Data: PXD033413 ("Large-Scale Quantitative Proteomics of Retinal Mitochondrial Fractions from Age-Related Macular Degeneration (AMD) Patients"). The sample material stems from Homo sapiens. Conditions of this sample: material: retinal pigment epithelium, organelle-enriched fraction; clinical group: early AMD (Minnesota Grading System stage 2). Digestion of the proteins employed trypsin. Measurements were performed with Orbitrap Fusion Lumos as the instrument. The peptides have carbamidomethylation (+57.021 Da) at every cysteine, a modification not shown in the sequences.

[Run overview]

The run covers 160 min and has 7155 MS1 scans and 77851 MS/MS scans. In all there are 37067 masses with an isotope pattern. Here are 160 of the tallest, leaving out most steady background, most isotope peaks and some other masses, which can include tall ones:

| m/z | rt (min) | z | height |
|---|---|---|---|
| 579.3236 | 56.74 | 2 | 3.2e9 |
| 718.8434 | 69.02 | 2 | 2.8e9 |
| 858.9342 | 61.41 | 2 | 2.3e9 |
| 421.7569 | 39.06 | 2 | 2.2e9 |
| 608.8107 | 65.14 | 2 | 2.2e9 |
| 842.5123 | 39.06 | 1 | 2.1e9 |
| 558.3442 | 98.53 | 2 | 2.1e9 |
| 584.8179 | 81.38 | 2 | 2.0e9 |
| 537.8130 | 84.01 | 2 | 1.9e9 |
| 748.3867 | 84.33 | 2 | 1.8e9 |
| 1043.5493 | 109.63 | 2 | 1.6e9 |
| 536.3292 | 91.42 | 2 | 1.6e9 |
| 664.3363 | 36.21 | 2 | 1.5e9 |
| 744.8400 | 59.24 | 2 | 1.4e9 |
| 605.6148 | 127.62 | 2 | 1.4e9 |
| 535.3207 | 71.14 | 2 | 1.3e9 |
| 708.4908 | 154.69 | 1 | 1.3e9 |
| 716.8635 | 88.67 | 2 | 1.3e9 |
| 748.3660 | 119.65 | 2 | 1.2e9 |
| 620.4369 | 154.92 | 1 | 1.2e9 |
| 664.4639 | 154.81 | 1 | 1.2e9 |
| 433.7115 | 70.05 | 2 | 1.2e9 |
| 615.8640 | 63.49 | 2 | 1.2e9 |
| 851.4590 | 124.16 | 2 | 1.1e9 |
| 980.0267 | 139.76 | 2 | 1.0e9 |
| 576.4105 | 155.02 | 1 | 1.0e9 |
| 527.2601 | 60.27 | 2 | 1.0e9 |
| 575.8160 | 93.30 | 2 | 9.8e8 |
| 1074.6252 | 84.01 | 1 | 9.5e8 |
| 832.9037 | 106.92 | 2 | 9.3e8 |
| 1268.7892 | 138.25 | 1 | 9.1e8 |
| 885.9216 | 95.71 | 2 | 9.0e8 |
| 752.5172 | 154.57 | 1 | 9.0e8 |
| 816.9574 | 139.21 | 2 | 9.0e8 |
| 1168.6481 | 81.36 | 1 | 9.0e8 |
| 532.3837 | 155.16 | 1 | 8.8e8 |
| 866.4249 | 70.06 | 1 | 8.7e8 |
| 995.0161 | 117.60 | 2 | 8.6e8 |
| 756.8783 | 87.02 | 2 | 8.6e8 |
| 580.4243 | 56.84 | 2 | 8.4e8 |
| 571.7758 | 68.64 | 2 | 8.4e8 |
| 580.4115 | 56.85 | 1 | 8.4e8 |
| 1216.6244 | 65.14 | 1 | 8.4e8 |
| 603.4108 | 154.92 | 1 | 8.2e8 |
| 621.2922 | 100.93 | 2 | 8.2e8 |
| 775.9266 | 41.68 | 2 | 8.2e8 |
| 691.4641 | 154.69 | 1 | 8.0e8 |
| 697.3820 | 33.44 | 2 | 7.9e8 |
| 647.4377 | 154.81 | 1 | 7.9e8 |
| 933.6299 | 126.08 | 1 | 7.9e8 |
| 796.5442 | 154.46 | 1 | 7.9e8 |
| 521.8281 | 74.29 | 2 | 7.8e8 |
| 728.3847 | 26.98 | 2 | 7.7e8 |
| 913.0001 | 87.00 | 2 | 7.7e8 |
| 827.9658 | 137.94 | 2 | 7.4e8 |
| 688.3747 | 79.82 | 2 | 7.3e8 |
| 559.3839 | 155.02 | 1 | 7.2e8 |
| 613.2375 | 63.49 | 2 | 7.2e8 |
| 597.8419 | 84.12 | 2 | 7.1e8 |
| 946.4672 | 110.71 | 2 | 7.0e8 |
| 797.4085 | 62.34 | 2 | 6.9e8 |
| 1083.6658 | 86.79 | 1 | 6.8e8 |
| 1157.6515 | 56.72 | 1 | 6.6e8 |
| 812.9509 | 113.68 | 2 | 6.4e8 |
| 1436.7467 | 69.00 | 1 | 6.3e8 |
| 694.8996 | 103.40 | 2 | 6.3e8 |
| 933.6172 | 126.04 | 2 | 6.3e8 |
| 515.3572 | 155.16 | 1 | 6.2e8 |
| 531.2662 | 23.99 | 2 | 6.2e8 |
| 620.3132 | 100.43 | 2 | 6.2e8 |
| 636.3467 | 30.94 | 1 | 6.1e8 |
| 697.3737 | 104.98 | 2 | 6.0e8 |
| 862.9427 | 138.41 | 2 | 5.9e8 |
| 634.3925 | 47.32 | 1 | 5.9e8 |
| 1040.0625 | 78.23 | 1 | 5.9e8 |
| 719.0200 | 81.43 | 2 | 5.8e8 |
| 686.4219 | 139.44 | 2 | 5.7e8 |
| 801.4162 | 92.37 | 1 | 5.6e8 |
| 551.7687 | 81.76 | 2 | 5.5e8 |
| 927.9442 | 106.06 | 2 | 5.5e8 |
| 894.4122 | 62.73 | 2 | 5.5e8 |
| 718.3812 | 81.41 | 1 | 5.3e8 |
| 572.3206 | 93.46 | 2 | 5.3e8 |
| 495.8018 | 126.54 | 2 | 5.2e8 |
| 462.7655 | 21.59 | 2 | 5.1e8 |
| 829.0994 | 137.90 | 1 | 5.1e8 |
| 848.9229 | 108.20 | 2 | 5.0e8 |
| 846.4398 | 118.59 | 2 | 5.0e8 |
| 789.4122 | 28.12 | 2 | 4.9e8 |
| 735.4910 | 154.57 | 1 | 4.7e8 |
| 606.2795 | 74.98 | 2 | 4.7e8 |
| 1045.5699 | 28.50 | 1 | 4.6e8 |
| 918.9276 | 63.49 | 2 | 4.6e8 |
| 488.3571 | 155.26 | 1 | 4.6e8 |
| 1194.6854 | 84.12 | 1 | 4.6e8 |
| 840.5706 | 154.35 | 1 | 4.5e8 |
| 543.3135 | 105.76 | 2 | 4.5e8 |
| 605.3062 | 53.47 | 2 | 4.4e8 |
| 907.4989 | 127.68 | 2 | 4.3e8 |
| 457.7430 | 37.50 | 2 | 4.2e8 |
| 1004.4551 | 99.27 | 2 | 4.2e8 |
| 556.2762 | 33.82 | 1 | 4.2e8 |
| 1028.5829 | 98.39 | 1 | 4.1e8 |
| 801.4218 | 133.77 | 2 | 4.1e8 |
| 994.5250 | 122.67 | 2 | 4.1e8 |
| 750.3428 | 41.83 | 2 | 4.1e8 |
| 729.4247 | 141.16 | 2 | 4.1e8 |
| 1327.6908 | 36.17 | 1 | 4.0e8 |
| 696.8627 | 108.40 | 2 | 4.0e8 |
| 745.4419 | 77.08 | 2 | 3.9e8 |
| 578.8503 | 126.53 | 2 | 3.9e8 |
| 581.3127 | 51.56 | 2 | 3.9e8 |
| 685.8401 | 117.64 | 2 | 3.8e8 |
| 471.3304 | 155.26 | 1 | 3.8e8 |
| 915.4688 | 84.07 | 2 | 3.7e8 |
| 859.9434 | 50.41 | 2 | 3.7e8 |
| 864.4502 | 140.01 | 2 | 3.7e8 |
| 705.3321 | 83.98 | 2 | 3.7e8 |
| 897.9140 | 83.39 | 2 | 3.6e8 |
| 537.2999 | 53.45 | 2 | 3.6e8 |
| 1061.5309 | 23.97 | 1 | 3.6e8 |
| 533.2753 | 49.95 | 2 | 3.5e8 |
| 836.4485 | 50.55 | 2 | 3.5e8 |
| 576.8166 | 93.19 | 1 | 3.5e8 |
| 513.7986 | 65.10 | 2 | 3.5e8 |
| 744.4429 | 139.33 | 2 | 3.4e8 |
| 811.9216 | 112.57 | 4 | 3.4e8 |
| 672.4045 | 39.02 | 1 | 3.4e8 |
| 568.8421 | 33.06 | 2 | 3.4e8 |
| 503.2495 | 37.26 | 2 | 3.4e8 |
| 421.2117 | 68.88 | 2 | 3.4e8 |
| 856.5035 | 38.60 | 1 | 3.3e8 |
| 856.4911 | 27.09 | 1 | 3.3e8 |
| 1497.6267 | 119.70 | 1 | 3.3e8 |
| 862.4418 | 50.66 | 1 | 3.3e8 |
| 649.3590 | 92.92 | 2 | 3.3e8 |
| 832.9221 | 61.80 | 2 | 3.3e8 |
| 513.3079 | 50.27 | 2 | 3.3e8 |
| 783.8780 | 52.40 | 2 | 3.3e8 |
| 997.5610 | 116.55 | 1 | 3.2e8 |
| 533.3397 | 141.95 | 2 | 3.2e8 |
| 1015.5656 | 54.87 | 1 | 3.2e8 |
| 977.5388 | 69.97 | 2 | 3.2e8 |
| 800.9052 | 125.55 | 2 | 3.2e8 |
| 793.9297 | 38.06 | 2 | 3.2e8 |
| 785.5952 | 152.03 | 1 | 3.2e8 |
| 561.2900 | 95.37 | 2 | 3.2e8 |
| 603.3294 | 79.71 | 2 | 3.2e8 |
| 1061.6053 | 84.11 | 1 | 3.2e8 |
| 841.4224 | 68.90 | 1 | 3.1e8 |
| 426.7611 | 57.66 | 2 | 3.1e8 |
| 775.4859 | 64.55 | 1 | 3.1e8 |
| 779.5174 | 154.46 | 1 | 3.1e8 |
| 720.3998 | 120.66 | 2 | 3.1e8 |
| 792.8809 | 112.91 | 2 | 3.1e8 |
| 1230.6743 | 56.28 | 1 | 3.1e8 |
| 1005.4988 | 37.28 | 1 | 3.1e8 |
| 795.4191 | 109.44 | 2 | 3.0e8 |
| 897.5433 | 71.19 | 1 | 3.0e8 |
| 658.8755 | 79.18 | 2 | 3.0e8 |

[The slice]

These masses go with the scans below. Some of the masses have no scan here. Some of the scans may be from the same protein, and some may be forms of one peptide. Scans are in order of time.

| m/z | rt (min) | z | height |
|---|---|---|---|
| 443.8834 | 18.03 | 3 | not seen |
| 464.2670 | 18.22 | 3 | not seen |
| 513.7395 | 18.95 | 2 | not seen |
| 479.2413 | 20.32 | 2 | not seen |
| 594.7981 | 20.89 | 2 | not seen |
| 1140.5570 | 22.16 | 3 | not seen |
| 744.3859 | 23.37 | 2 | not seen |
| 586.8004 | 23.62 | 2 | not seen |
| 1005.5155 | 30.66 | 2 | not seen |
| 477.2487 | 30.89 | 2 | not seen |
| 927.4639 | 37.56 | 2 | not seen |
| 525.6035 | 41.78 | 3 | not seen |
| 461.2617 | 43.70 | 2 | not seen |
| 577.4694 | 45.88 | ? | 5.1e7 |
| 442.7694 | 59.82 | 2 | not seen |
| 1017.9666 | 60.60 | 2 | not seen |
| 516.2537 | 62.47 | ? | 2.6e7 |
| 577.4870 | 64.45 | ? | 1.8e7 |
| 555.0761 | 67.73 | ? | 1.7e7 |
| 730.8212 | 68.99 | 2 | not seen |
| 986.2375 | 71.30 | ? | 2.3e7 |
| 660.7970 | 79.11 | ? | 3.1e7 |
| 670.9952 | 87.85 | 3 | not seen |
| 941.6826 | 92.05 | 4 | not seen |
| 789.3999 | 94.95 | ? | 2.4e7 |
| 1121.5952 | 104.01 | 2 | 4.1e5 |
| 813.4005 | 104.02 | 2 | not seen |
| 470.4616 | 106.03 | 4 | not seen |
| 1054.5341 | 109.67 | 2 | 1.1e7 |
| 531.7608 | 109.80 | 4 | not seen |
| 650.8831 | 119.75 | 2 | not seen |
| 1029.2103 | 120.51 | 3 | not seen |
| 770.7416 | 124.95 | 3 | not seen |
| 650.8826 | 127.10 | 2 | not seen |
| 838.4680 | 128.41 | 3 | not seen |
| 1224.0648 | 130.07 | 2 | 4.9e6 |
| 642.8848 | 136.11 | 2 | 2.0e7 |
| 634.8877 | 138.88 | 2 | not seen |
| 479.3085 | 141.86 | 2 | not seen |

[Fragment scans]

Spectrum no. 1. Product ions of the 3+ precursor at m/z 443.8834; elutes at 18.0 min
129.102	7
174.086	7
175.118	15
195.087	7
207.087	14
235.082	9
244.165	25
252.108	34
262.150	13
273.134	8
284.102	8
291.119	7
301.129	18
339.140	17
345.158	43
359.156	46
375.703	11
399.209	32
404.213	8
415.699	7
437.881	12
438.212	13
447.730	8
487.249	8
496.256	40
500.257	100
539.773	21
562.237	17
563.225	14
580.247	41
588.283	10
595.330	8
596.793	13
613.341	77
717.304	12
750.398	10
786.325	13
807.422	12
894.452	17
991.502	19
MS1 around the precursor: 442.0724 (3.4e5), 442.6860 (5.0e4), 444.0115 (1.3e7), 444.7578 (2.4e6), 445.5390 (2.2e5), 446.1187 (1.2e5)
Top hit: HNSPSGHLTHSR
Match confidence: 99%
Competing matches: n/a
Protein: Testis-expressed protein 2 (TEX2, Q8IWB9)
Peak assignments: y1+ 175.118, y2+ 262.150, y3+ 399.209, y4+ 500.257, y5+ 613.341, y6+ 750.398, y6++ 375.703, y7+ 807.422, y7++ 404.213, y8+ 894.452, y8++ 447.730, y9+ 991.502, y9++ 496.256, y10++ 539.773, y11++ 596.793, b2+ 252.108, b3+ 339.140, b6+ 580.247, b7+ 717.304, b7++ 359.156, b8++ 415.699, y5-H2O+ 595.330, y9-H2O++ 487.249, y11-NH3++ 588.283, b2-NH3+ 235.082, b6-H2O+ 562.237, b6-NH3+ 563.225, precursor-H2O+++ 437.881, precursor-NH3+++ 438.212, internal GH 195.087

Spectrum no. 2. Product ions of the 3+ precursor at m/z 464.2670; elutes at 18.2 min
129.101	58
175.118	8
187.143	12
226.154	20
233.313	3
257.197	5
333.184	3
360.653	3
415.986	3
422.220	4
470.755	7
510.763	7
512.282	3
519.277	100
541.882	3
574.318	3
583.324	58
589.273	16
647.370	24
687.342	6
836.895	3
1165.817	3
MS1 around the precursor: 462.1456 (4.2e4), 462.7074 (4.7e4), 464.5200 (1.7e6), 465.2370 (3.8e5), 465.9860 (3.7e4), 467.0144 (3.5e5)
Top hit: PKKPPRPQEGTR
Match confidence: 99%
Competing matches: n/a
Protein: Testis-expressed protein 2 (TEX2, Q8IWB9)
Peak assignments: y1+ 175.118, y3+ 333.184, y6+ 687.342, y7++ 422.220, y8++ 470.755, y9++ 519.277, y10++ 583.324, y11++ 647.370, b2+ 226.154, y9-NH3++ 510.763, y10-H2O++ 574.318, internal KK 257.197

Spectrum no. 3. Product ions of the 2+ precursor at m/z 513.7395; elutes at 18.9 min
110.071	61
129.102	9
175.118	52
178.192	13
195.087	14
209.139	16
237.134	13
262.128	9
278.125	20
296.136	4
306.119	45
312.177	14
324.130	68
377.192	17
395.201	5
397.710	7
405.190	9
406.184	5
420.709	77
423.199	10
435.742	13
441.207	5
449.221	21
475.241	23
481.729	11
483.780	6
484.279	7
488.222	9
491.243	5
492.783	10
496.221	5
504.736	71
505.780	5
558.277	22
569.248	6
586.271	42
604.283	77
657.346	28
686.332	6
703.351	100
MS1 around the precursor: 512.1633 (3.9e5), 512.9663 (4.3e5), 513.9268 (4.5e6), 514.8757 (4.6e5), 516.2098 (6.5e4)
Top hit: EGHVT(fo)YHR
Match confidence: 90%
Competing matches: n/a
Protein: Retinoid isomerohydrolase (RPE65, Q16518)
Peak assignments: y1+ 175.118, y2+ 312.177, y3+ 475.241, y4+ 604.283, y5+ 703.351, y6++ 420.709, y7++ 449.221, b3+ 324.130, b4+ 423.199, y4-H2O+ 586.271, b3-H2O+ 306.119, b4-H2O+ 405.190, a3+ 296.136, a4+ 395.201, precursor-H2O++ 504.736, internal GH 195.087, internal HV-CO 209.139, internal HV 237.134, imm. H 110.071

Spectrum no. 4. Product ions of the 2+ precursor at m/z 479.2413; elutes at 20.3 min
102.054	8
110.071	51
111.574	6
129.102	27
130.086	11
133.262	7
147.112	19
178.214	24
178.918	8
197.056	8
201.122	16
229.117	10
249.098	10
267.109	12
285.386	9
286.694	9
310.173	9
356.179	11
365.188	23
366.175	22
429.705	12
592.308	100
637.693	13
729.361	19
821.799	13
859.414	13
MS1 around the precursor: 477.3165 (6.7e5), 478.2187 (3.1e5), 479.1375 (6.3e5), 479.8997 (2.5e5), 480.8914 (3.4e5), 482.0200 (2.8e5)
Top hit: VEHPAGGYK
Match confidence: 99%
Competing matches: n/a
Protein: Retinoid isomerohydrolase (RPE65, Q16518)
Peak assignments: y1+ 147.112, y2+ 310.173, y6+ 592.308, y7+ 729.361, y7++ 365.188, y8++ 429.705, b2+ 229.117, b3+ 366.175, y1-H2O+ 129.102, y1-NH3+ 130.086, a2+ 201.122, internal EH-H2O 249.098, internal EH 267.109, imm. E 102.054, imm. H 110.071

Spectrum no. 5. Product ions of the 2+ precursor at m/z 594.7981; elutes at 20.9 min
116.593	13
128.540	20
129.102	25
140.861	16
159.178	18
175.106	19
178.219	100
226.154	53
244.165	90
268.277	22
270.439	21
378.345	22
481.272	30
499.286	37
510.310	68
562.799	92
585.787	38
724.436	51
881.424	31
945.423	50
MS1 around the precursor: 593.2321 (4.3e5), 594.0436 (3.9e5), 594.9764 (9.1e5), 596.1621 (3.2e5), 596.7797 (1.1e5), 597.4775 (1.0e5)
Top hit: TTDM(ox)PKPSAPK
Match confidence: 90%
Competing matches: n/a
Protein: Testis-expressed protein 2 (TEX2, Q8IWB9)
Peak assignments: y2+ 244.165, y5+ 499.286, y7+ 724.436, b9+ 945.423, y1-H2O+ 129.102, y2-H2O+ 226.154, y5-H2O+ 481.272, a2+ 175.106, precursor-CH4SO++ 562.799, precursor-H2O++ 585.787

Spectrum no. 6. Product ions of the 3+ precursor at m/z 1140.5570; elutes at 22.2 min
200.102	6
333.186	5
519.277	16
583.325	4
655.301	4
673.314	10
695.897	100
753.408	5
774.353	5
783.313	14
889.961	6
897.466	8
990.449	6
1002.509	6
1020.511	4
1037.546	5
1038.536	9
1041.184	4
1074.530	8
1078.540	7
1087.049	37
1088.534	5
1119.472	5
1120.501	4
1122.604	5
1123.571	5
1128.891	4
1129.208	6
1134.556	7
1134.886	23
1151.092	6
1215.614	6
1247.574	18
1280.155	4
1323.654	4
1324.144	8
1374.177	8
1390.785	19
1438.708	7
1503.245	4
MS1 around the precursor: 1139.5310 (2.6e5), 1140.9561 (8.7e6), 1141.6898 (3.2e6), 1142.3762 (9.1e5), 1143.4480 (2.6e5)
Relative to scan 2, this peptide measures about 2028.87 Da heavier. The peaks in common include scan 2's y3+, y9++ and y10++.
Top hit: AQTDKETSEEKPPAEGSEDPKKPPRPQEGTR
Match confidence: 99%
Competing matches: n/a
Protein: Testis-expressed protein 2 (TEX2, Q8IWB9)
Peak assignments: y3+ 333.186, y9+ 1037.546, y9++ 519.277, y10++ 583.325, y12+ 1390.785, y12++ 695.897, y13++ 753.408, y16++ 889.961, y19++ 1038.536, y20++ 1087.049, y21++ 1151.092, y22++ 1215.614, y23++ 1280.155, y24++ 1323.654, y25++ 1374.177, y26++ 1438.708, b2+ 200.102, b6+ 673.314, b7+ 774.353, b9+ 990.449, b10+ 1119.472, b11+ 1247.574, y9-NH3+ 1020.511, y20-NH3++ 1078.540, b6-H2O+ 655.301, precursor-H2O+++ 1134.556, precursor-NH3+++ 1134.886, y24++ isotope 1324.144

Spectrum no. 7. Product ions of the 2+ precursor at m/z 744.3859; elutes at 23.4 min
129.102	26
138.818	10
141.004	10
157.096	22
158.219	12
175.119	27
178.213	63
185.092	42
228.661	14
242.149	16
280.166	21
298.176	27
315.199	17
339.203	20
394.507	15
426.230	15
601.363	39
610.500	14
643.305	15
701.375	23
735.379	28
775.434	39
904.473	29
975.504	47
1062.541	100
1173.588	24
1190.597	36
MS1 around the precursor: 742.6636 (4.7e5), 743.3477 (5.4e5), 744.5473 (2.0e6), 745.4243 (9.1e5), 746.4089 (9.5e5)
Top hit: SPLQSAESSPTAGKK
Match confidence: 99%
Competing matches: n/a
Protein: Testis-expressed protein 2 (TEX2, Q8IWB9)
Peak assignments: y6+ 601.363, y8+ 775.434, y9+ 904.473, y10+ 975.504, y11+ 1062.541, y12+ 1190.597, b2+ 185.092, b3+ 298.176, b4+ 426.230, y1-H2O+ 129.102, y3-NH3+ 315.199, y12-NH3+ 1173.588, b3-H2O+ 280.166, a2+ 157.096, precursor-H2O++ 735.379, internal LQ 242.149, internal PLQ 339.203

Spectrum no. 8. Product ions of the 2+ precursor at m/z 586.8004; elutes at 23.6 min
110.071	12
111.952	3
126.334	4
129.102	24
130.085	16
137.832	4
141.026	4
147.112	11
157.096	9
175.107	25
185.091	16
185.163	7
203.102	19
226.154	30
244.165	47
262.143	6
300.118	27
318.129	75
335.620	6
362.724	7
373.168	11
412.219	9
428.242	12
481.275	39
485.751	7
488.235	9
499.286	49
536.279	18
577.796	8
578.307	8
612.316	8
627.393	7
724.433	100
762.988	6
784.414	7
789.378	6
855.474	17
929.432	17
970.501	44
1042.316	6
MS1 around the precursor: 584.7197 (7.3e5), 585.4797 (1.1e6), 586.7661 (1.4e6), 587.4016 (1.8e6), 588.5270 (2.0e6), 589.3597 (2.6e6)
Against scan 5, the neutral mass is about 16.00 Da lighter. Shared peaks include that scan's y2+, y5+ and y7+. Moved by the same mass: that scan's b9+ to 929.432.
Top hit: TTDMPKPSAPK
Match confidence: 99%
Competing matches: n/a
Protein: Testis-expressed protein 2 (TEX2, Q8IWB9)
Peak assignments: y1+ 147.112, y2+ 244.165, y5+ 499.286, y6+ 627.393, y7+ 724.433, y7++ 362.724, y8+ 855.474, y8++ 428.242, y9+ 970.501, y9++ 485.751, y10++ 536.279, b2+ 203.102, b3+ 318.129, b9+ 929.432, y1-H2O+ 129.102, y1-NH3+ 130.085, y2-H2O+ 226.154, y5-H2O+ 481.275, b2-H2O+ 185.091, b3-H2O+ 300.118, a2+ 175.107, precursor-H2O++ 577.796

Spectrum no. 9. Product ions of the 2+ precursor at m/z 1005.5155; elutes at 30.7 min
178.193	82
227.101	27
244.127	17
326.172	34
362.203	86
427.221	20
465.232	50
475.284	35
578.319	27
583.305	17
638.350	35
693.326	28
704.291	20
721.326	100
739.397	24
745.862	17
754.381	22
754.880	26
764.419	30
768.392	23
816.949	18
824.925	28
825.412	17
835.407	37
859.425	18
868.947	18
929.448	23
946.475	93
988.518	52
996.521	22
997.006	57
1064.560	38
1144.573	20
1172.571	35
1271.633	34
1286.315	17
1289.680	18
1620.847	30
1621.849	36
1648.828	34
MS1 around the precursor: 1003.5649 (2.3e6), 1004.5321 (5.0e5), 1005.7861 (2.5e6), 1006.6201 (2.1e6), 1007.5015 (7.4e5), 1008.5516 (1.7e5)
Top hit: RASYNEPKPEVTYISQK
Match confidence: 90%
Competing matches: n/a
Protein: Testis-expressed protein 2 (TEX2, Q8IWB9)
Peak assignments: y3+ 362.203, y4+ 475.284, y5+ 638.350, y6+ 739.397, y9+ 1064.560, b6+ 721.326, b8+ 946.475, b10+ 1172.571, b11+ 1271.633, b14+ 1648.828, b14++ 824.925, b6-NH3+ 704.291, b8-NH3+ 929.448, b8-NH3++ 465.232, b15-H2O++ 859.425, a6+ 693.326, a10+ 1144.573, a14+ 1620.847, precursor-H2O++ 996.521, precursor-NH3++ 997.006, internal EP 227.101, internal PEV 326.172, internal PEVT 427.221, a14+ isotope 1621.849

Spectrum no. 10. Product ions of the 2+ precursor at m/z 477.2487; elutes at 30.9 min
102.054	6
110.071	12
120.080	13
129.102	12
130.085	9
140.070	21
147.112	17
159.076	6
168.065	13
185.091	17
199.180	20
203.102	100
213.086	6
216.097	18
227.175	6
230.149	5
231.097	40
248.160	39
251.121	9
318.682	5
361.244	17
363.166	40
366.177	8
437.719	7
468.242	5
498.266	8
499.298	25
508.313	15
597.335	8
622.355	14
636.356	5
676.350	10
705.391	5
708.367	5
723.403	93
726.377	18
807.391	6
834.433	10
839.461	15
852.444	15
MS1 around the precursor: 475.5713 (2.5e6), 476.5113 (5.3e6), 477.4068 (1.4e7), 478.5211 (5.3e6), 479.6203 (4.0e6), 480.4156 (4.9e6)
Top hit: TETNFITK
Match confidence: 99%
Competing matches: n/a
Protein: Retinoid isomerohydrolase (RPE65, Q16518)
Peak assignments: y1+ 147.112, y2+ 248.160, y3+ 361.244, y4+ 508.313, y5+ 622.355, y6+ 723.403, y7+ 852.444, b2+ 231.097, b7+ 807.391, y1-H2O+ 129.102, y1-NH3+ 130.085, y2-H2O+ 230.149, y6-H2O+ 705.391, y7-H2O+ 834.433, b2-H2O+ 213.086, a2+ 203.102, precursor-H2O++ 468.242, internal TN 216.097, internal TNF 363.166, imm. E 102.054, imm. F 120.080

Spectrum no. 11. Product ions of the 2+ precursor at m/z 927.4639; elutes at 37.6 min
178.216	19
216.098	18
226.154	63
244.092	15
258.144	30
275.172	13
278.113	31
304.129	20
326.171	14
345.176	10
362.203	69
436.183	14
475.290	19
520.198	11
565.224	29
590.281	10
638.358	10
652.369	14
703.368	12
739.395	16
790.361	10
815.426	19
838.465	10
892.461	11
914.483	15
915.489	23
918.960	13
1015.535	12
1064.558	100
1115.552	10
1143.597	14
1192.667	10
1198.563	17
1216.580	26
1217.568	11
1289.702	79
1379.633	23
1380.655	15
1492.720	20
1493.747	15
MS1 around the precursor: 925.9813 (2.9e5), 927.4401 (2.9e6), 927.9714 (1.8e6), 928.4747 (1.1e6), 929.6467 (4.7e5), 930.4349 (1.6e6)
Relative to scan 9, this peptide measures about 156.10 Da lighter. Recurring here: scan 9's y3+, y4+, y5+, y6+ and y9+. Shifted by that mass: that scan's b6+ to 565.224 (b5+ here), b8+ to 790.361 (b7+ here), b11+ to 1115.552 (b10+ here), b14+ to 1492.720 (b13+ here).
Top hit: ASYNEPKPEVTYISQK
Match confidence: 99%
Competing matches: n/a
Protein: Testis-expressed protein 2 (TEX2, Q8IWB9)
Peak assignments: y2+ 275.172, y3+ 362.203, y4+ 475.290, y5+ 638.358, y6+ 739.395, y7+ 838.465, y9+ 1064.558, y10+ 1192.667, y11+ 1289.702, b4+ 436.183, b5+ 565.224, b7+ 790.361, b10+ 1115.552, b11+ 1216.580, b12+ 1379.633, b13+ 1492.720, y2-NH3+ 258.144, y3-NH3+ 345.176, b3-H2O+ 304.129, b11-H2O+ 1198.563, precursor-NH3++ 918.960, internal SQ 216.098, internal PK 226.154, internal NE 244.092, internal YN 278.113, internal PEV 326.171, internal PEVTY 590.281, internal PKPEVT 652.369, internal PEVTYI 703.368

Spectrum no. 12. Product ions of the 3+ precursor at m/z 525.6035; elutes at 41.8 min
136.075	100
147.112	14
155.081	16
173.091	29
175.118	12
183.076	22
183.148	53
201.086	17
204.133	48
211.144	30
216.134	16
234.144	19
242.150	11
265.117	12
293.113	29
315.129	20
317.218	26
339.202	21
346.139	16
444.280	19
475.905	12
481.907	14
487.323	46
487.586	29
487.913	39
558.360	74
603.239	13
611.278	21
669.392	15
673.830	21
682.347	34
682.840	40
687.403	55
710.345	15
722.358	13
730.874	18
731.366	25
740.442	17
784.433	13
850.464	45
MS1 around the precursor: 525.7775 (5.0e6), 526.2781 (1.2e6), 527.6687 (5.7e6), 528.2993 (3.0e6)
Top hit: IPPLQADKEDPISK + an aluminium ion in place of three protons (+23.958 Da) (site open)
Match confidence: 40%
Competing matches: n/a
Protein: Retinoid isomerohydrolase (RPE65, Q16518), if the peptide is right
Peak assignments: y1+ 147.112, y2+ 234.144, y4+ 444.280, y12++ 682.840, y13++ 731.366, b2+ 211.144, y2-H2O+ 216.134, y12-H2O++ 673.830, y13-H2O++ 722.358, a2+ 183.148, internal QAD 315.129, internal PLQ 339.202

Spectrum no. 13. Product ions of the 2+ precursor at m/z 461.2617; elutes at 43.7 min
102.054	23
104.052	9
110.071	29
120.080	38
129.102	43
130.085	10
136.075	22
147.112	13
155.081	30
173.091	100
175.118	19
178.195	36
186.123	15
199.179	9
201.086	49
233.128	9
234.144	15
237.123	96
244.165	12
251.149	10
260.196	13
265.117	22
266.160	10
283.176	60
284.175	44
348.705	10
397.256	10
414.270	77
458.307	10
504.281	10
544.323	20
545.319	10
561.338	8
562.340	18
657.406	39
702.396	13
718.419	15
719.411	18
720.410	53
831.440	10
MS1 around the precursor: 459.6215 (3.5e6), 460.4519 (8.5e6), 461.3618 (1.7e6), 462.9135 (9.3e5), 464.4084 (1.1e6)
Top hit: TYLFLHK
Match confidence: 99%
Competing matches: n/a
Protein: Lysosomal cobalamin transport escort protein LMBD1 (LMBRD1, Q9NUN5)
Peak assignments: y1+ 147.112, y2+ 284.175, y3+ 397.256, y4+ 544.323, y5+ 657.406, b2+ 265.117, y1-H2O+ 129.102, y1-NH3+ 130.085, y2-H2O+ 266.160, a2+ 237.123, imm. H 110.071, imm. F 120.080, imm. Y 136.075

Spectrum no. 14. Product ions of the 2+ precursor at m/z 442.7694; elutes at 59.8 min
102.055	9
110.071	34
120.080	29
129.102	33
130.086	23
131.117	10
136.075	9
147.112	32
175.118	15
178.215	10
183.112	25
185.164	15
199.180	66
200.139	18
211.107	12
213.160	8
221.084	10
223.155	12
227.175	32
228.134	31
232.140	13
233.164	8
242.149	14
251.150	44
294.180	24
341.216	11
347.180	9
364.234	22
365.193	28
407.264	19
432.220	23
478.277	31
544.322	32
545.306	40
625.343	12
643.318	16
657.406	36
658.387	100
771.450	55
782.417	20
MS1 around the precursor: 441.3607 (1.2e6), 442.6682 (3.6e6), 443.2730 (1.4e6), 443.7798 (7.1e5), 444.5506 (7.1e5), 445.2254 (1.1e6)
Top hit: LNLHLFK
Match confidence: 99%
Competing matches: n/a
Protein: Testis-expressed protein 2 (TEX2, Q8IWB9)
Peak assignments: y1+ 147.112, y2+ 294.180, y3+ 407.264, y4+ 544.322, y5+ 657.406, y6+ 771.450, b2+ 228.134, b3+ 341.216, b4+ 478.277, y1-H2O+ 129.102, y1-NH3+ 130.086, b2-NH3+ 211.107, a2+ 200.139, internal LHL 364.234, internal NLH 365.193, imm. H 110.071, imm. F 120.080

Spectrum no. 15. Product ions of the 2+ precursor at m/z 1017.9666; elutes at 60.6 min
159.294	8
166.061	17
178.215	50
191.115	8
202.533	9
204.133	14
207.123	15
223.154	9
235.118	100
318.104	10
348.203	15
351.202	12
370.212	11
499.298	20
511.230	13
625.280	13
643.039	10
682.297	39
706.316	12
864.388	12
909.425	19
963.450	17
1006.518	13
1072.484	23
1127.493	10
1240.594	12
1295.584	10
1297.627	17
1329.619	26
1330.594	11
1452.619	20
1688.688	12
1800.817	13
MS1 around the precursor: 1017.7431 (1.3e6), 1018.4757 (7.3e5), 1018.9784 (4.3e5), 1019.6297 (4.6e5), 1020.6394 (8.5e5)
Top hit: PHIENDGTVYNIGNCFGK
Match confidence: 99%
Competing matches: n/a
Protein: Retinoid isomerohydrolase (RPE65, Q16518)
Peak assignments: y2+ 204.133, y3+ 351.202, y4+ 511.230, y5+ 625.280, y6+ 682.297, y8+ 909.425, y9+ 1072.484, y12+ 1329.619, y16+ 1800.817, b2+ 235.118, b3+ 348.203, b6+ 706.316, b8+ 864.388, b9+ 963.450, a2+ 207.123

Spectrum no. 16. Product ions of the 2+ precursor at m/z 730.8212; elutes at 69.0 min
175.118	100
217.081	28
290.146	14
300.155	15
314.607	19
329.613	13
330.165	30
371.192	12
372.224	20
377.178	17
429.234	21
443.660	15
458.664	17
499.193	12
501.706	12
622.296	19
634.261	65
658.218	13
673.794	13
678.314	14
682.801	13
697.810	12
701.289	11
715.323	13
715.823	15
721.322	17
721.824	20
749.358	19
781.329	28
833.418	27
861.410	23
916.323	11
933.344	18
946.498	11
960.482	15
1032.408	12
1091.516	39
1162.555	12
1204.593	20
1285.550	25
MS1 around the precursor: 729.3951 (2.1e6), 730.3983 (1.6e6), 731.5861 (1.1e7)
Top hit: unknown

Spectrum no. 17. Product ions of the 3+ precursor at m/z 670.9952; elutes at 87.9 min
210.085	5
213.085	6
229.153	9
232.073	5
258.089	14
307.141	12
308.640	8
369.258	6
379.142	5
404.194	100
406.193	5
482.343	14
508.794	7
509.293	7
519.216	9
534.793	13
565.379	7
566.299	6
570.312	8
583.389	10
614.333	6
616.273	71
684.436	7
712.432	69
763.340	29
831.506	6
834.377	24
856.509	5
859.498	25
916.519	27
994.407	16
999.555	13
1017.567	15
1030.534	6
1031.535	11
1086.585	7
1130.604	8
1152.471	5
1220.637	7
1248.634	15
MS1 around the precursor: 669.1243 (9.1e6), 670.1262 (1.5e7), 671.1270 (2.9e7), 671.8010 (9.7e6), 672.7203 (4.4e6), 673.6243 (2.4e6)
Top hit: RIVITEFGTCAFPDPCK
Match confidence: 99%
Competing matches: n/a
Protein: Retinoid isomerohydrolase (RPE65, Q16518)
Peak assignments: y2+ 307.141, y3+ 404.194, y4+ 519.216, y5+ 616.273, y5++ 308.640, y6+ 763.340, y7+ 834.377, y8+ 994.407, y10+ 1152.471, b3+ 369.258, b4+ 482.343, b5+ 583.389, b6+ 712.432, b7+ 859.498, b8+ 916.519, b9+ 1017.567, b11+ 1248.634, b5-H2O+ 565.379, b9-H2O+ 999.555, a6+ 684.436, a7+ 831.506, a11+ 1220.637, internal PD 213.085, internal CA 232.073, internal PC 258.089, internal CAF 379.142

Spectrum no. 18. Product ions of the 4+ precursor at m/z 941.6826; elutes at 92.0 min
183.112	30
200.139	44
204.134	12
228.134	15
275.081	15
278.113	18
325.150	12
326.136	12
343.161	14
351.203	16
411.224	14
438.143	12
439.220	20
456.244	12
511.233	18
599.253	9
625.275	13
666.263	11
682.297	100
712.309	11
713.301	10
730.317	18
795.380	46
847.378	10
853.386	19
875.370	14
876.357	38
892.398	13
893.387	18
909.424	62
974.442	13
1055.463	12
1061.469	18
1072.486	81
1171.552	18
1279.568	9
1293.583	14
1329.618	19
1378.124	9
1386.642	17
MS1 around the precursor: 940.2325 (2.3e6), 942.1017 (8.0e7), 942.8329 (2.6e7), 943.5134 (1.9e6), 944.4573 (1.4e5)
Against scan 15, the neutral mass is about 1728.78 Da heavier. Recurring here: scan 15's y2+, y3+, y4+, y5+, y6+, y8+, y9+ and y12+.
Top hit: QVDLCNYVSVNGATAHPHIENDGTVYNIGNCFGK
Match confidence: 99%
Competing matches: n/a
Protein: Retinoid isomerohydrolase (RPE65, Q16518)
Peak assignments: y2+ 204.134, y3+ 351.203, y4+ 511.233, y5+ 625.275, y6+ 682.297, y7+ 795.380, y8+ 909.424, y9+ 1072.486, y10+ 1171.552, y12+ 1329.618, y24++ 1293.583, y26++ 1386.642, b2+ 228.134, b3+ 343.161, b4+ 456.244, b6+ 730.317, b7+ 893.387, y8-NH3+ 892.398, y9-NH3+ 1055.463, y26-NH3++ 1378.124, b3-H2O+ 325.150, b3-NH3+ 326.136, b4-NH3+ 439.220, b5-NH3+ 599.253, b6-H2O+ 712.309, b7-H2O+ 875.370, b7-NH3+ 876.357, b8-H2O+ 974.442, b9-H2O+ 1061.469, a2+ 200.139, internal CN 275.081, internal NY 278.113, internal CNY 438.143

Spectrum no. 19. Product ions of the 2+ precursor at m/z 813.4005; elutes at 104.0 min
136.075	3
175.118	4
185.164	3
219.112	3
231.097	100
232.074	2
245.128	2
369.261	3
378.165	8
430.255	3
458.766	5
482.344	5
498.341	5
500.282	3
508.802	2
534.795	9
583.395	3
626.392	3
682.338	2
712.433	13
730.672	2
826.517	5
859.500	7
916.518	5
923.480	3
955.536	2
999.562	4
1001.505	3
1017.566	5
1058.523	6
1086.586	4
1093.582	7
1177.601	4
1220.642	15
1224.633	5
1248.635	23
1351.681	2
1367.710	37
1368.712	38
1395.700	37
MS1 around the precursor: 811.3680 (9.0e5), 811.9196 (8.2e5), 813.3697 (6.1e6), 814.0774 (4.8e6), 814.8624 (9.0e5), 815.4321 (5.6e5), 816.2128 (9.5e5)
Against scan 17, this peptide measures about 385.18 Da lighter. The peaks in common include scan 17's b3+, b4+, b5+, b6+, b7+, b8+, b9+ and b11+. Moved by the same mass: that scan's y5+ to 231.097 (y2+ here), y6+ to 378.165 (y3+ here).
Top hit: RIVITEFGTCAFPD
Match confidence: 99%
Competing matches: n/a
Protein: Retinoid isomerohydrolase (RPE65, Q16518)
Peak assignments: y2+ 231.097, y3+ 378.165, b3+ 369.261, b4+ 482.344, b5+ 583.395, b6+ 712.433, b7+ 859.500, b7++ 430.255, b8+ 916.518, b8++ 458.766, b9+ 1017.566, b10+ 1177.601, b11+ 1248.635, b12+ 1395.700, b9-H2O+ 999.562, b9-H2O++ 500.282, a11+ 1220.642, a12+ 1367.710, internal AF 219.112, internal CA 232.074, internal FP 245.128, a12+ isotope 1368.712

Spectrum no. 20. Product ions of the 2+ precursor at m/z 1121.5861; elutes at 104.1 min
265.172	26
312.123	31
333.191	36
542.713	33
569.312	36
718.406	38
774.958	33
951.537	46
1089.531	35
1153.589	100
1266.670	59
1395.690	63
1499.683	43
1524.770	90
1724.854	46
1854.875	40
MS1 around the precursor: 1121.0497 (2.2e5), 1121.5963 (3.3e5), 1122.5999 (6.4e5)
Top hit: KLFETVEELSS(fo)PLTAHVTGR
Match confidence: 20%
Competing matches: KLFETVEELS(fo)SPLTAHVTGR - 20%
The doubt is over which residue is modified.
Protein: Retinoid isomerohydrolase (RPE65, Q16518), if the peptide is right
Peak assignments for the leading candidate: y3+ 333.191, y5+ 569.312, y9+ 951.537, y11+ 1153.589, y12+ 1266.670, y13+ 1395.690, y14+ 1524.770, y16+ 1724.854, b6+ 718.406

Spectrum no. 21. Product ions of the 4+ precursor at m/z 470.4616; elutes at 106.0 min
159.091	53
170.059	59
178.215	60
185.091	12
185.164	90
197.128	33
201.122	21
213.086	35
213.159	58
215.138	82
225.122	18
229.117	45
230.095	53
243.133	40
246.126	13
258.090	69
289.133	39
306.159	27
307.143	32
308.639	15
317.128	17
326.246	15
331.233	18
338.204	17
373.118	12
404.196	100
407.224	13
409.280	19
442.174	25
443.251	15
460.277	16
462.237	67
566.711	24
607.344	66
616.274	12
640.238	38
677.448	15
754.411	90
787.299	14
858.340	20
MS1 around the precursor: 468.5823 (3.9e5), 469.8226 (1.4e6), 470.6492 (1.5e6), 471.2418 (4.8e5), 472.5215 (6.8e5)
Top hit: IVITEFGTCAFPDPCK with an aluminium ion in place of three protons (+23.958 Da); the site is not settled
Match confidence: 40%
Competing matches: n/a
Protein: Retinoid isomerohydrolase (RPE65, Q16518), if the peptide is right
Peak assignments: y2+ 307.143, y3+ 404.196, y5+ 640.238, y6+ 787.299, y7+ 858.340, b2+ 213.159, b3+ 326.246, y2-H2O+ 289.133, b4-H2O+ 409.280, a2+ 185.164, internal VITE 443.251

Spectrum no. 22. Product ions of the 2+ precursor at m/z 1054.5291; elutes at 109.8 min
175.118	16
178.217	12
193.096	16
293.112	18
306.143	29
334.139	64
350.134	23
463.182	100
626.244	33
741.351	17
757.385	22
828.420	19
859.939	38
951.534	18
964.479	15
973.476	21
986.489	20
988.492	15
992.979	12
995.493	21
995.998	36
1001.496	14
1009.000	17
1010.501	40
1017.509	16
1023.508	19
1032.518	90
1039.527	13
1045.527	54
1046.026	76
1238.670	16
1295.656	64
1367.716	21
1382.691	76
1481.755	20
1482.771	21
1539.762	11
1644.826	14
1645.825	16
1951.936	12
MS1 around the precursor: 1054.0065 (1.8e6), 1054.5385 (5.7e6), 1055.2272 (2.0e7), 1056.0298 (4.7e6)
Top hit: LFETVEELSSPLTAHVTGR plus a sodium ion in place of a proton (+21.982 Da), site not determined
Match confidence: 40%
Competing matches: n/a
Protein: Retinoid isomerohydrolase (RPE65, Q16518), if the peptide is right
Peak assignments: y1+ 175.118, y9+ 951.534, y12+ 1238.670, y13+ 1367.716, y16++ 859.939, b6+ 741.351, b14+ 1539.762, precursor-H2O++ 1045.527, precursor-NH3++ 1046.026

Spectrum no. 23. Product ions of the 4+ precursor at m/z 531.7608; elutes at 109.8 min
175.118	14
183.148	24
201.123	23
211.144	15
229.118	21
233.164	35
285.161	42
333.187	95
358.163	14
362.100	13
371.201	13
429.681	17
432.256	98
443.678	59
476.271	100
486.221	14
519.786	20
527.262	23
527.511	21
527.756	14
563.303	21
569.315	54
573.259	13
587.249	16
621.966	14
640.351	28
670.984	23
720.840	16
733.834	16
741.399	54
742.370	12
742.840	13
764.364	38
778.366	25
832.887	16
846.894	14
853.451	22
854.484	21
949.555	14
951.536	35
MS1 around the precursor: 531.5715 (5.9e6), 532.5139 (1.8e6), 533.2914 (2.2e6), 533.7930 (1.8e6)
Top hit: LFETVEELSSPLTAHVTGR with a calcium ion in place of two protons (+37.947 Da); the site is not settled
Match confidence: 90%
Competing matches: n/a
Protein: Retinoid isomerohydrolase (RPE65, Q16518)
Peak assignments: y1+ 175.118, y3+ 333.187, y4+ 432.256, y5+ 569.315, y5++ 285.161, y6+ 640.351, y7+ 741.399, y7++ 371.201, y8+ 854.484, y9+ 951.536, y9++ 476.271, y10++ 519.786, y11++ 563.303, y17+++ 621.966, y18+++ 670.984, b15++ 846.894, a2+ 233.164, precursor-H2O++++ 527.262, internal PL-CO 183.148, internal TV 201.123, internal PL 211.144, internal VE 229.118, internal VEE 358.163, precursor-H2O++++ isotope 527.511

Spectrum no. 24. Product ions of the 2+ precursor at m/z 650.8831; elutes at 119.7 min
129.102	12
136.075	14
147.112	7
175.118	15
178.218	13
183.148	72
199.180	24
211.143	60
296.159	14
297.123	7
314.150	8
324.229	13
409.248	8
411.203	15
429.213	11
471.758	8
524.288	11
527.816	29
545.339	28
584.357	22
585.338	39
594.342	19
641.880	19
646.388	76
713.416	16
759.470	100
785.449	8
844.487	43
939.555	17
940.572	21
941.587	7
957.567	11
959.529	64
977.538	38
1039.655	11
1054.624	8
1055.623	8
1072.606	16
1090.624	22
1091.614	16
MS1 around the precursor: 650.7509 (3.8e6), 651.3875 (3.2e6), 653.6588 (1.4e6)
Top hit: IPLW(diox)LTGSLLR
Match confidence: 90%
Competing matches: n/a
Protein: Retinoid isomerohydrolase (RPE65, Q16518)
Peak assignments: y1+ 175.118, y5+ 545.339, y6+ 646.388, y7+ 759.470, y8+ 977.538, y9+ 1090.624, y10++ 594.342, b2+ 211.143, b3+ 324.229, y8-H2O+ 959.529, y9-H2O+ 1072.606, y10-H2O++ 585.338, b4-H2O+ 524.288, a2+ 183.148, precursor-H2O++ 641.880, internal PLW(diox) 429.213

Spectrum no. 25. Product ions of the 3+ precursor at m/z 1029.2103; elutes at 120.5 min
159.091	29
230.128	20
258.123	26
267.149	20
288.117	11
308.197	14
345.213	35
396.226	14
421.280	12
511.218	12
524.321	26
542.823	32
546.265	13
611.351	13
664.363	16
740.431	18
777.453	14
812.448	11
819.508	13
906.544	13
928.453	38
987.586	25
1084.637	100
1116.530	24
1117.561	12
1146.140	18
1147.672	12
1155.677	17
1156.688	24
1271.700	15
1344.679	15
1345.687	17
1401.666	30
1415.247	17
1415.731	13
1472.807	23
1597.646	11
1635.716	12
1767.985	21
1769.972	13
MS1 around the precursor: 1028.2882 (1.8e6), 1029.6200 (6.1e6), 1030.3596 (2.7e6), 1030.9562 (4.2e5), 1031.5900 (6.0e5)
Top hit: WASEAYSPQGLKPVVSTEAPPIIFATPTK
Match confidence: 90%
Competing matches: n/a
Protein: Cytochrome c oxidase subunit 7A2-like, mitochondrial (COX7A2L, O14548)
Peak assignments: y3+ 345.213, y6+ 664.363, y7+ 777.453, y9+ 987.586, y10+ 1084.637, y10++ 542.823, y11+ 1155.677, y14+ 1472.807, y17+ 1767.985, b2+ 258.123, a2+ 230.128, internal ASE 288.117, internal PPI 308.197, internal PQGL 396.226, internal PPII 421.280, internal PQGLK 524.321, imm. W 159.091, y11+ isotope 1156.688

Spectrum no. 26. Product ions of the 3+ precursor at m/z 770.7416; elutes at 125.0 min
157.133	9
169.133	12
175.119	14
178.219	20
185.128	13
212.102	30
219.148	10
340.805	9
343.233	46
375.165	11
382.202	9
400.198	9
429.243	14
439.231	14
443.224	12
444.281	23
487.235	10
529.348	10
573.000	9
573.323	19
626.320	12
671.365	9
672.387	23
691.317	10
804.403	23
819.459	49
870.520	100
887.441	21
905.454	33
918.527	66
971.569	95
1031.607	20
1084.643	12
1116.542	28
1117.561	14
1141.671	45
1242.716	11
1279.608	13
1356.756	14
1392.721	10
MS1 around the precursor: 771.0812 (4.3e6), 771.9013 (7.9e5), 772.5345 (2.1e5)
Top hit: YVHSFGLTPNYIVFVETPVK
Match confidence: 99%
Competing matches: n/a
Protein: Retinoid isomerohydrolase (RPE65, Q16518)
Peak assignments: y3+ 343.233, y4+ 444.281, y5+ 573.323, y6+ 672.387, y7+ 819.459, y8+ 918.527, y9+ 1031.607, b3+ 400.198, b4+ 487.235, b6+ 691.317, b7+ 804.403, b8+ 905.454, b10+ 1116.542, b11+ 1279.608, b8-H2O+ 887.441, internal PN 212.102, internal PNY 375.165

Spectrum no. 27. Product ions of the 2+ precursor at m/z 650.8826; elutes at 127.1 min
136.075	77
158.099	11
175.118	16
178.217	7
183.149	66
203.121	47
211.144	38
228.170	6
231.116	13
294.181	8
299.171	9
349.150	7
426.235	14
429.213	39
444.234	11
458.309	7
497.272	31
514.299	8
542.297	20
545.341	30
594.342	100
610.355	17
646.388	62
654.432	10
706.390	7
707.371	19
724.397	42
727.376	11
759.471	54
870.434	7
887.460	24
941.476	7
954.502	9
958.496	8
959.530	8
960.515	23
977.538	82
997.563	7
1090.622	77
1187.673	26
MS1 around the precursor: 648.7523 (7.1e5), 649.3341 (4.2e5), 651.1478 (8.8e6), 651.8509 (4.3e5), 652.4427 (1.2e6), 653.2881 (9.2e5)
Same precursor as scan 24, but 7 min later. Recurring here: scan 24's b2+, y1+, y5+, y6+, y7+, y8+, y9+ and y10++.
Top hit: IPLW(diox)LTGSLLR
Match confidence: 90%
Competing matches: n/a
Protein: Retinoid isomerohydrolase (RPE65, Q16518)
Peak assignments: y1+ 175.118, y5+ 545.341, y6+ 646.388, y7+ 759.471, y8+ 977.538, y9+ 1090.622, y10+ 1187.673, y10++ 594.342, b2+ 211.144, b4+ 542.297, y8-H2O+ 959.530, y8-NH3+ 960.515, a2+ 183.149, a4+ 514.299, internal PLW(diox) 429.213

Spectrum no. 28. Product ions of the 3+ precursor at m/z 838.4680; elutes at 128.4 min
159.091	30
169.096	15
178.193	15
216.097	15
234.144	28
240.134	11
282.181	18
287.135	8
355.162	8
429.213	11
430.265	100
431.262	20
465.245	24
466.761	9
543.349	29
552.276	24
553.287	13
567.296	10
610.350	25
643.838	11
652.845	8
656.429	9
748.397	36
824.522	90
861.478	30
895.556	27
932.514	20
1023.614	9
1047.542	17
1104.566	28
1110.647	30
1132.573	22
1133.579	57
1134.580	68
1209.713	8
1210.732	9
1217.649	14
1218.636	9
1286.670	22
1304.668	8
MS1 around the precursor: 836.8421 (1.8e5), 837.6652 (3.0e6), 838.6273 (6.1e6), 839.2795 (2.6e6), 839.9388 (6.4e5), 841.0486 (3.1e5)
Top hit: PAGPAASPVLADGLSVSQAPAILPVSK
Match confidence: 99%
Competing matches: n/a
Protein: Testis-expressed protein 2 (TEX2, Q8IWB9)
Peak assignments: y2+ 234.144, y4+ 430.265, y5+ 543.349, y6+ 656.429, y8+ 824.522, y9+ 895.556, y10+ 1023.614, y11+ 1110.647, y12+ 1209.713, b2+ 169.096, b6+ 465.245, b7+ 552.276, b9+ 748.397, b10+ 861.478, b11+ 932.514, b12+ 1047.542, b13+ 1104.566, b14+ 1217.649, b15+ 1304.668, b15-H2O+ 1286.670, internal SQ 216.097, internal PAA 240.134, internal PAI 282.181, internal SQA 287.135

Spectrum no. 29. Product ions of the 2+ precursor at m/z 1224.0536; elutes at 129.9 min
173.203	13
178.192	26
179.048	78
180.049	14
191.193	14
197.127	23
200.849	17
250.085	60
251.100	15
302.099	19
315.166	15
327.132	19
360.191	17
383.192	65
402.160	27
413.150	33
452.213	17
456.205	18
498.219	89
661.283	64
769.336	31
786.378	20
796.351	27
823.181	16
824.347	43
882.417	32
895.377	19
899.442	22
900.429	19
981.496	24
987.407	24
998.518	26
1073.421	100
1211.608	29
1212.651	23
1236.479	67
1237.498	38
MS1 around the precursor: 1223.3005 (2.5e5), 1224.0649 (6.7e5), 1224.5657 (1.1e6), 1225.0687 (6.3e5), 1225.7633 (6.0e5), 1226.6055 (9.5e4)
Top hit: GVEVTDNALVNVYPVGEDYYAC
Match confidence: 90%
Competing matches: n/a
Protein: Retinoid isomerohydrolase (RPE65, Q16518)
Peak assignments: y1+ 179.048, y2+ 250.085, y3+ 413.150, y9+ 1073.421, y10+ 1236.479, b8+ 786.378, b9+ 899.442, b10+ 998.518, b12+ 1211.608, b8-NH3+ 769.336, b9-NH3+ 882.417, b10-NH3+ 981.496, internal PV 197.127, internal GED 302.099, internal YY 327.132, internal VYP 360.191, internal PVGE 383.192, internal TDNA 402.160, internal PVGED 498.219, internal PVGEDY 661.283, y1+ isotope 180.049

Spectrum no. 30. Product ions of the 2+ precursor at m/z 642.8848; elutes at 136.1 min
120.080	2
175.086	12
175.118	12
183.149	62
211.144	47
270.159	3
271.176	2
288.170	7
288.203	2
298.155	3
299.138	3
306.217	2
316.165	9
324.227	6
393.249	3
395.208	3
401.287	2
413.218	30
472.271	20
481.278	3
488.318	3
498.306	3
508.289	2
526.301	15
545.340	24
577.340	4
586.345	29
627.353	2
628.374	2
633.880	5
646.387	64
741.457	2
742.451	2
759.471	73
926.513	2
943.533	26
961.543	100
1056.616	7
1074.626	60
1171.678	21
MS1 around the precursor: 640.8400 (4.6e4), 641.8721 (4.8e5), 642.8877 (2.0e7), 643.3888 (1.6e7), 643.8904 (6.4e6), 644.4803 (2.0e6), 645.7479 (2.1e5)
Against scan 27, the neutral mass is about 16.00 Da lighter. The peaks in common include scan 27's b2+, y1+, y5+, y6+ and y7+. Shifted by that mass, divided by the ion's charge: scan 27's b4+ to 526.301, y8+ to 961.543, y9+ to 1074.626, y10+ to 1171.678, y10++ to 586.345.
Top hit: IPLW(ox)LTGSLLR
Match confidence: 90%
Competing matches: n/a
Protein: Retinoid isomerohydrolase (RPE65, Q16518)
Peak assignments: y1+ 175.118, y2+ 288.203, y3+ 401.287, y4+ 488.318, y5+ 545.340, y6+ 646.387, y7+ 759.471, y8+ 961.543, y8++ 481.278, y9+ 1074.626, y10+ 1171.678, y10++ 586.345, b2+ 211.144, b3+ 324.227, b4+ 526.301, y2-NH3+ 271.176, y6-H2O+ 628.374, y7-H2O+ 741.457, y7-NH3+ 742.451, y8-H2O+ 943.533, y8-H2O++ 472.271, y9-H2O+ 1056.616, y10-H2O++ 577.340, b3-H2O+ 306.217, b4-H2O+ 508.289, a2+ 183.149, a4+ 498.306, precursor-H2O++ 633.880, internal LW(ox)-CO 288.170, internal LW(ox) 316.165, internal PLW(ox) 413.218, internal PLW(ox)LT 627.353

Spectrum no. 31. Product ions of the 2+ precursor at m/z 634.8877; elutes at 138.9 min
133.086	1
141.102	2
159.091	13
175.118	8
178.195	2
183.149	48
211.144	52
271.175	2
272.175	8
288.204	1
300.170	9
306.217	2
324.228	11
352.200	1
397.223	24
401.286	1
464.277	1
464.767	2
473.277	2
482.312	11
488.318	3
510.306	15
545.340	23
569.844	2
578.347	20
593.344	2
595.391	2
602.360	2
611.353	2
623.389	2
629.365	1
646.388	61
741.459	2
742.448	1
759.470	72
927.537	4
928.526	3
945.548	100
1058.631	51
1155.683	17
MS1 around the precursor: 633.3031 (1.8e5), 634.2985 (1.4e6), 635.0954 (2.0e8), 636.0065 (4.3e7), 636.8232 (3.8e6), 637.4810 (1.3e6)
Compared with scan 30, this peptide measures about 15.99 Da lighter. The peaks in common include scan 30's b3+, y1+, y2+, y3+, y4+, y5+, y6+ and y7+. Shifted by that mass, divided by the ion's charge: scan 30's b4+ to 510.306, y8+ to 945.548, y8++ to 473.277, y9+ to 1058.631, y10+ to 1155.683.
Top hit: IPLWLTGSLLR
Match confidence: 99%
Competing matches: n/a
Protein: Retinoid isomerohydrolase (RPE65, Q16518)
Peak assignments: y1+ 175.118, y2+ 288.204, y3+ 401.286, y4+ 488.318, y5+ 545.340, y6+ 646.388, y7+ 759.470, y8+ 945.548, y8++ 473.277, y9+ 1058.631, y10+ 1155.683, y10++ 578.347, b2+ 211.144, b3+ 324.228, b4+ 510.306, b5+ 623.389, y2-NH3+ 271.175, y6-NH3+ 629.365, y7-H2O+ 741.459, y7-NH3+ 742.448, y8-H2O+ 927.537, y8-NH3+ 928.526, y8-H2O++ 464.277, y8-NH3++ 464.767, b3-H2O+ 306.217, a2+ 183.149, a4+ 482.312, a5+ 595.391, internal LW-CO 272.175, internal LW 300.170, internal PLW 397.223, internal PLWLT 611.353, imm. W 159.091

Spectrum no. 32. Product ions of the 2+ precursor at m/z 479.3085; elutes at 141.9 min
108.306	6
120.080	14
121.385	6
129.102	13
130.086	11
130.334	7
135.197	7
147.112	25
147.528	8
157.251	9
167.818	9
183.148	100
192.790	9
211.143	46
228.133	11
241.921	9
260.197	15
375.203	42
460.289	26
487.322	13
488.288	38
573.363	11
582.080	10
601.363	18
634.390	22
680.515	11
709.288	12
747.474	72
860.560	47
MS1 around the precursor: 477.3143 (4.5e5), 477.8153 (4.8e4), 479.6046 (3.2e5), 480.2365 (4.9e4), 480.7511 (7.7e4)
Top hit: unknown

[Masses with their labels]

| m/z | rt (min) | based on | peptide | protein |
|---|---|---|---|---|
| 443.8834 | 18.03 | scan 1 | HNSPSGHLTHSR | TEX2 |
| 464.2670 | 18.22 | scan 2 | PKKPPRPQEGTR | TEX2 |
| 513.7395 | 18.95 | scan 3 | EGHVT(fo)YHR | RPE65 |
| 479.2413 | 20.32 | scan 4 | VEHPAGGYK | RPE65 |
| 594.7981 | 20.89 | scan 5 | TTDM(ox)PKPSAPK | TEX2 |
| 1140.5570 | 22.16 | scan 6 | AQTDKETSEEKPPAEGSEDPKKPPRPQEGTR | TEX2 |
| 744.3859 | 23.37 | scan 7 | SPLQSAESSPTAGKK | TEX2 |
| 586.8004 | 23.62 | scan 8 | TTDMPKPSAPK | TEX2 |
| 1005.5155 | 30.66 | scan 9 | RASYNEPKPEVTYISQK | TEX2 |
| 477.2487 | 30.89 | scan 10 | TETNFITK | RPE65 |
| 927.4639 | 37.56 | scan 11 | ASYNEPKPEVTYISQK | TEX2 |
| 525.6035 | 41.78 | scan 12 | IPPLQADKEDPISK plus an aluminium ion in place of three protons (+23.958 Da), site not determined (only a guess) | RPE65, if the peptide is right |
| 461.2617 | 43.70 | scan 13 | TYLFLHK | LMBRD1 |
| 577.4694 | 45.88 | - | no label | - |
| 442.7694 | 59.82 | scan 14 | LNLHLFK | TEX2 |
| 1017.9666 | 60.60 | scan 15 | PHIENDGTVYNIGNCFGK | RPE65 |
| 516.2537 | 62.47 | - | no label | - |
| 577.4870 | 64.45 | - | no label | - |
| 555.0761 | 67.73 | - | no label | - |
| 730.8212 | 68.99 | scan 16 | no label | - |
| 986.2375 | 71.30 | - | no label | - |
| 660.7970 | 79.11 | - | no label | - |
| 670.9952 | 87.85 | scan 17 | RIVITEFGTCAFPDPCK | RPE65 |
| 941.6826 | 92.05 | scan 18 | QVDLCNYVSVNGATAHPHIENDGTVYNIGNCFGK | RPE65 |
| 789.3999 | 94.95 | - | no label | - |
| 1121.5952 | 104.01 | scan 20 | KLFETVEELSS(fo)PLTAHVTGR (only a guess) | RPE65, if the peptide is right |
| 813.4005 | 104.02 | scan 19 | RIVITEFGTCAFPD | RPE65 |
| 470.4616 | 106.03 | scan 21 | IVITEFGTCAFPDPCK, carrying an aluminium ion in place of three protons (+23.958 Da) at an undetermined site (only a guess) | RPE65, if the peptide is right |
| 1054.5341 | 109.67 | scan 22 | LFETVEELSSPLTAHVTGR and a sodium ion in place of a proton (+21.982 Da), position not fixed by the fragments (only a guess) | RPE65, if the peptide is right |
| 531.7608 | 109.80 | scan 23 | LFETVEELSSPLTAHVTGR and a calcium ion in place of two protons (+37.947 Da), position not fixed by the fragments | RPE65 |
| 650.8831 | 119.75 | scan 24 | IPLW(diox)LTGSLLR | RPE65 |
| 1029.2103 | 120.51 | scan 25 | WASEAYSPQGLKPVVSTEAPPIIFATPTK | COX7A2L |
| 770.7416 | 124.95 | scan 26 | YVHSFGLTPNYIVFVETPVK | RPE65 |
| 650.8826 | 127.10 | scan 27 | IPLW(diox)LTGSLLR | RPE65 |
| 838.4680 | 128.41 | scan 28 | PAGPAASPVLADGLSVSQAPAILPVSK | TEX2 |
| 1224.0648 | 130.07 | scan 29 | GVEVTDNALVNVYPVGEDYYAC | RPE65 |
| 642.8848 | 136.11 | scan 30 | IPLW(ox)LTGSLLR | RPE65 |
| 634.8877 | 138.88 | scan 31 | IPLWLTGSLLR | RPE65 |
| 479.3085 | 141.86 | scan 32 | no label | - |

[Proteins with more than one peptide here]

- Scans 1, 2, 5, 6, 7, 8, 9, 11, 14 and 28: 9 peptides of Testis-expressed protein 2 (TEX2, Q8IWB9). These scans cover residues 12-22, 85-111, 242-248, 591-607, 649-679, 734-745 and 794-808 of its 1127 residues.
- Scans 3, 4, 10, 15, 17, 18, 19, 23, 24, 26, 27, 29, 30 and 31: 11 peptides of Retinoid isomerohydrolase (RPE65, Q16518). These scans cover residues 5-13, 15-44, 74-81, 97-113, 125-154, 165-198 and 239-258 of its 533 residues. Scans 12, 20, 21 and 22 may belong here too.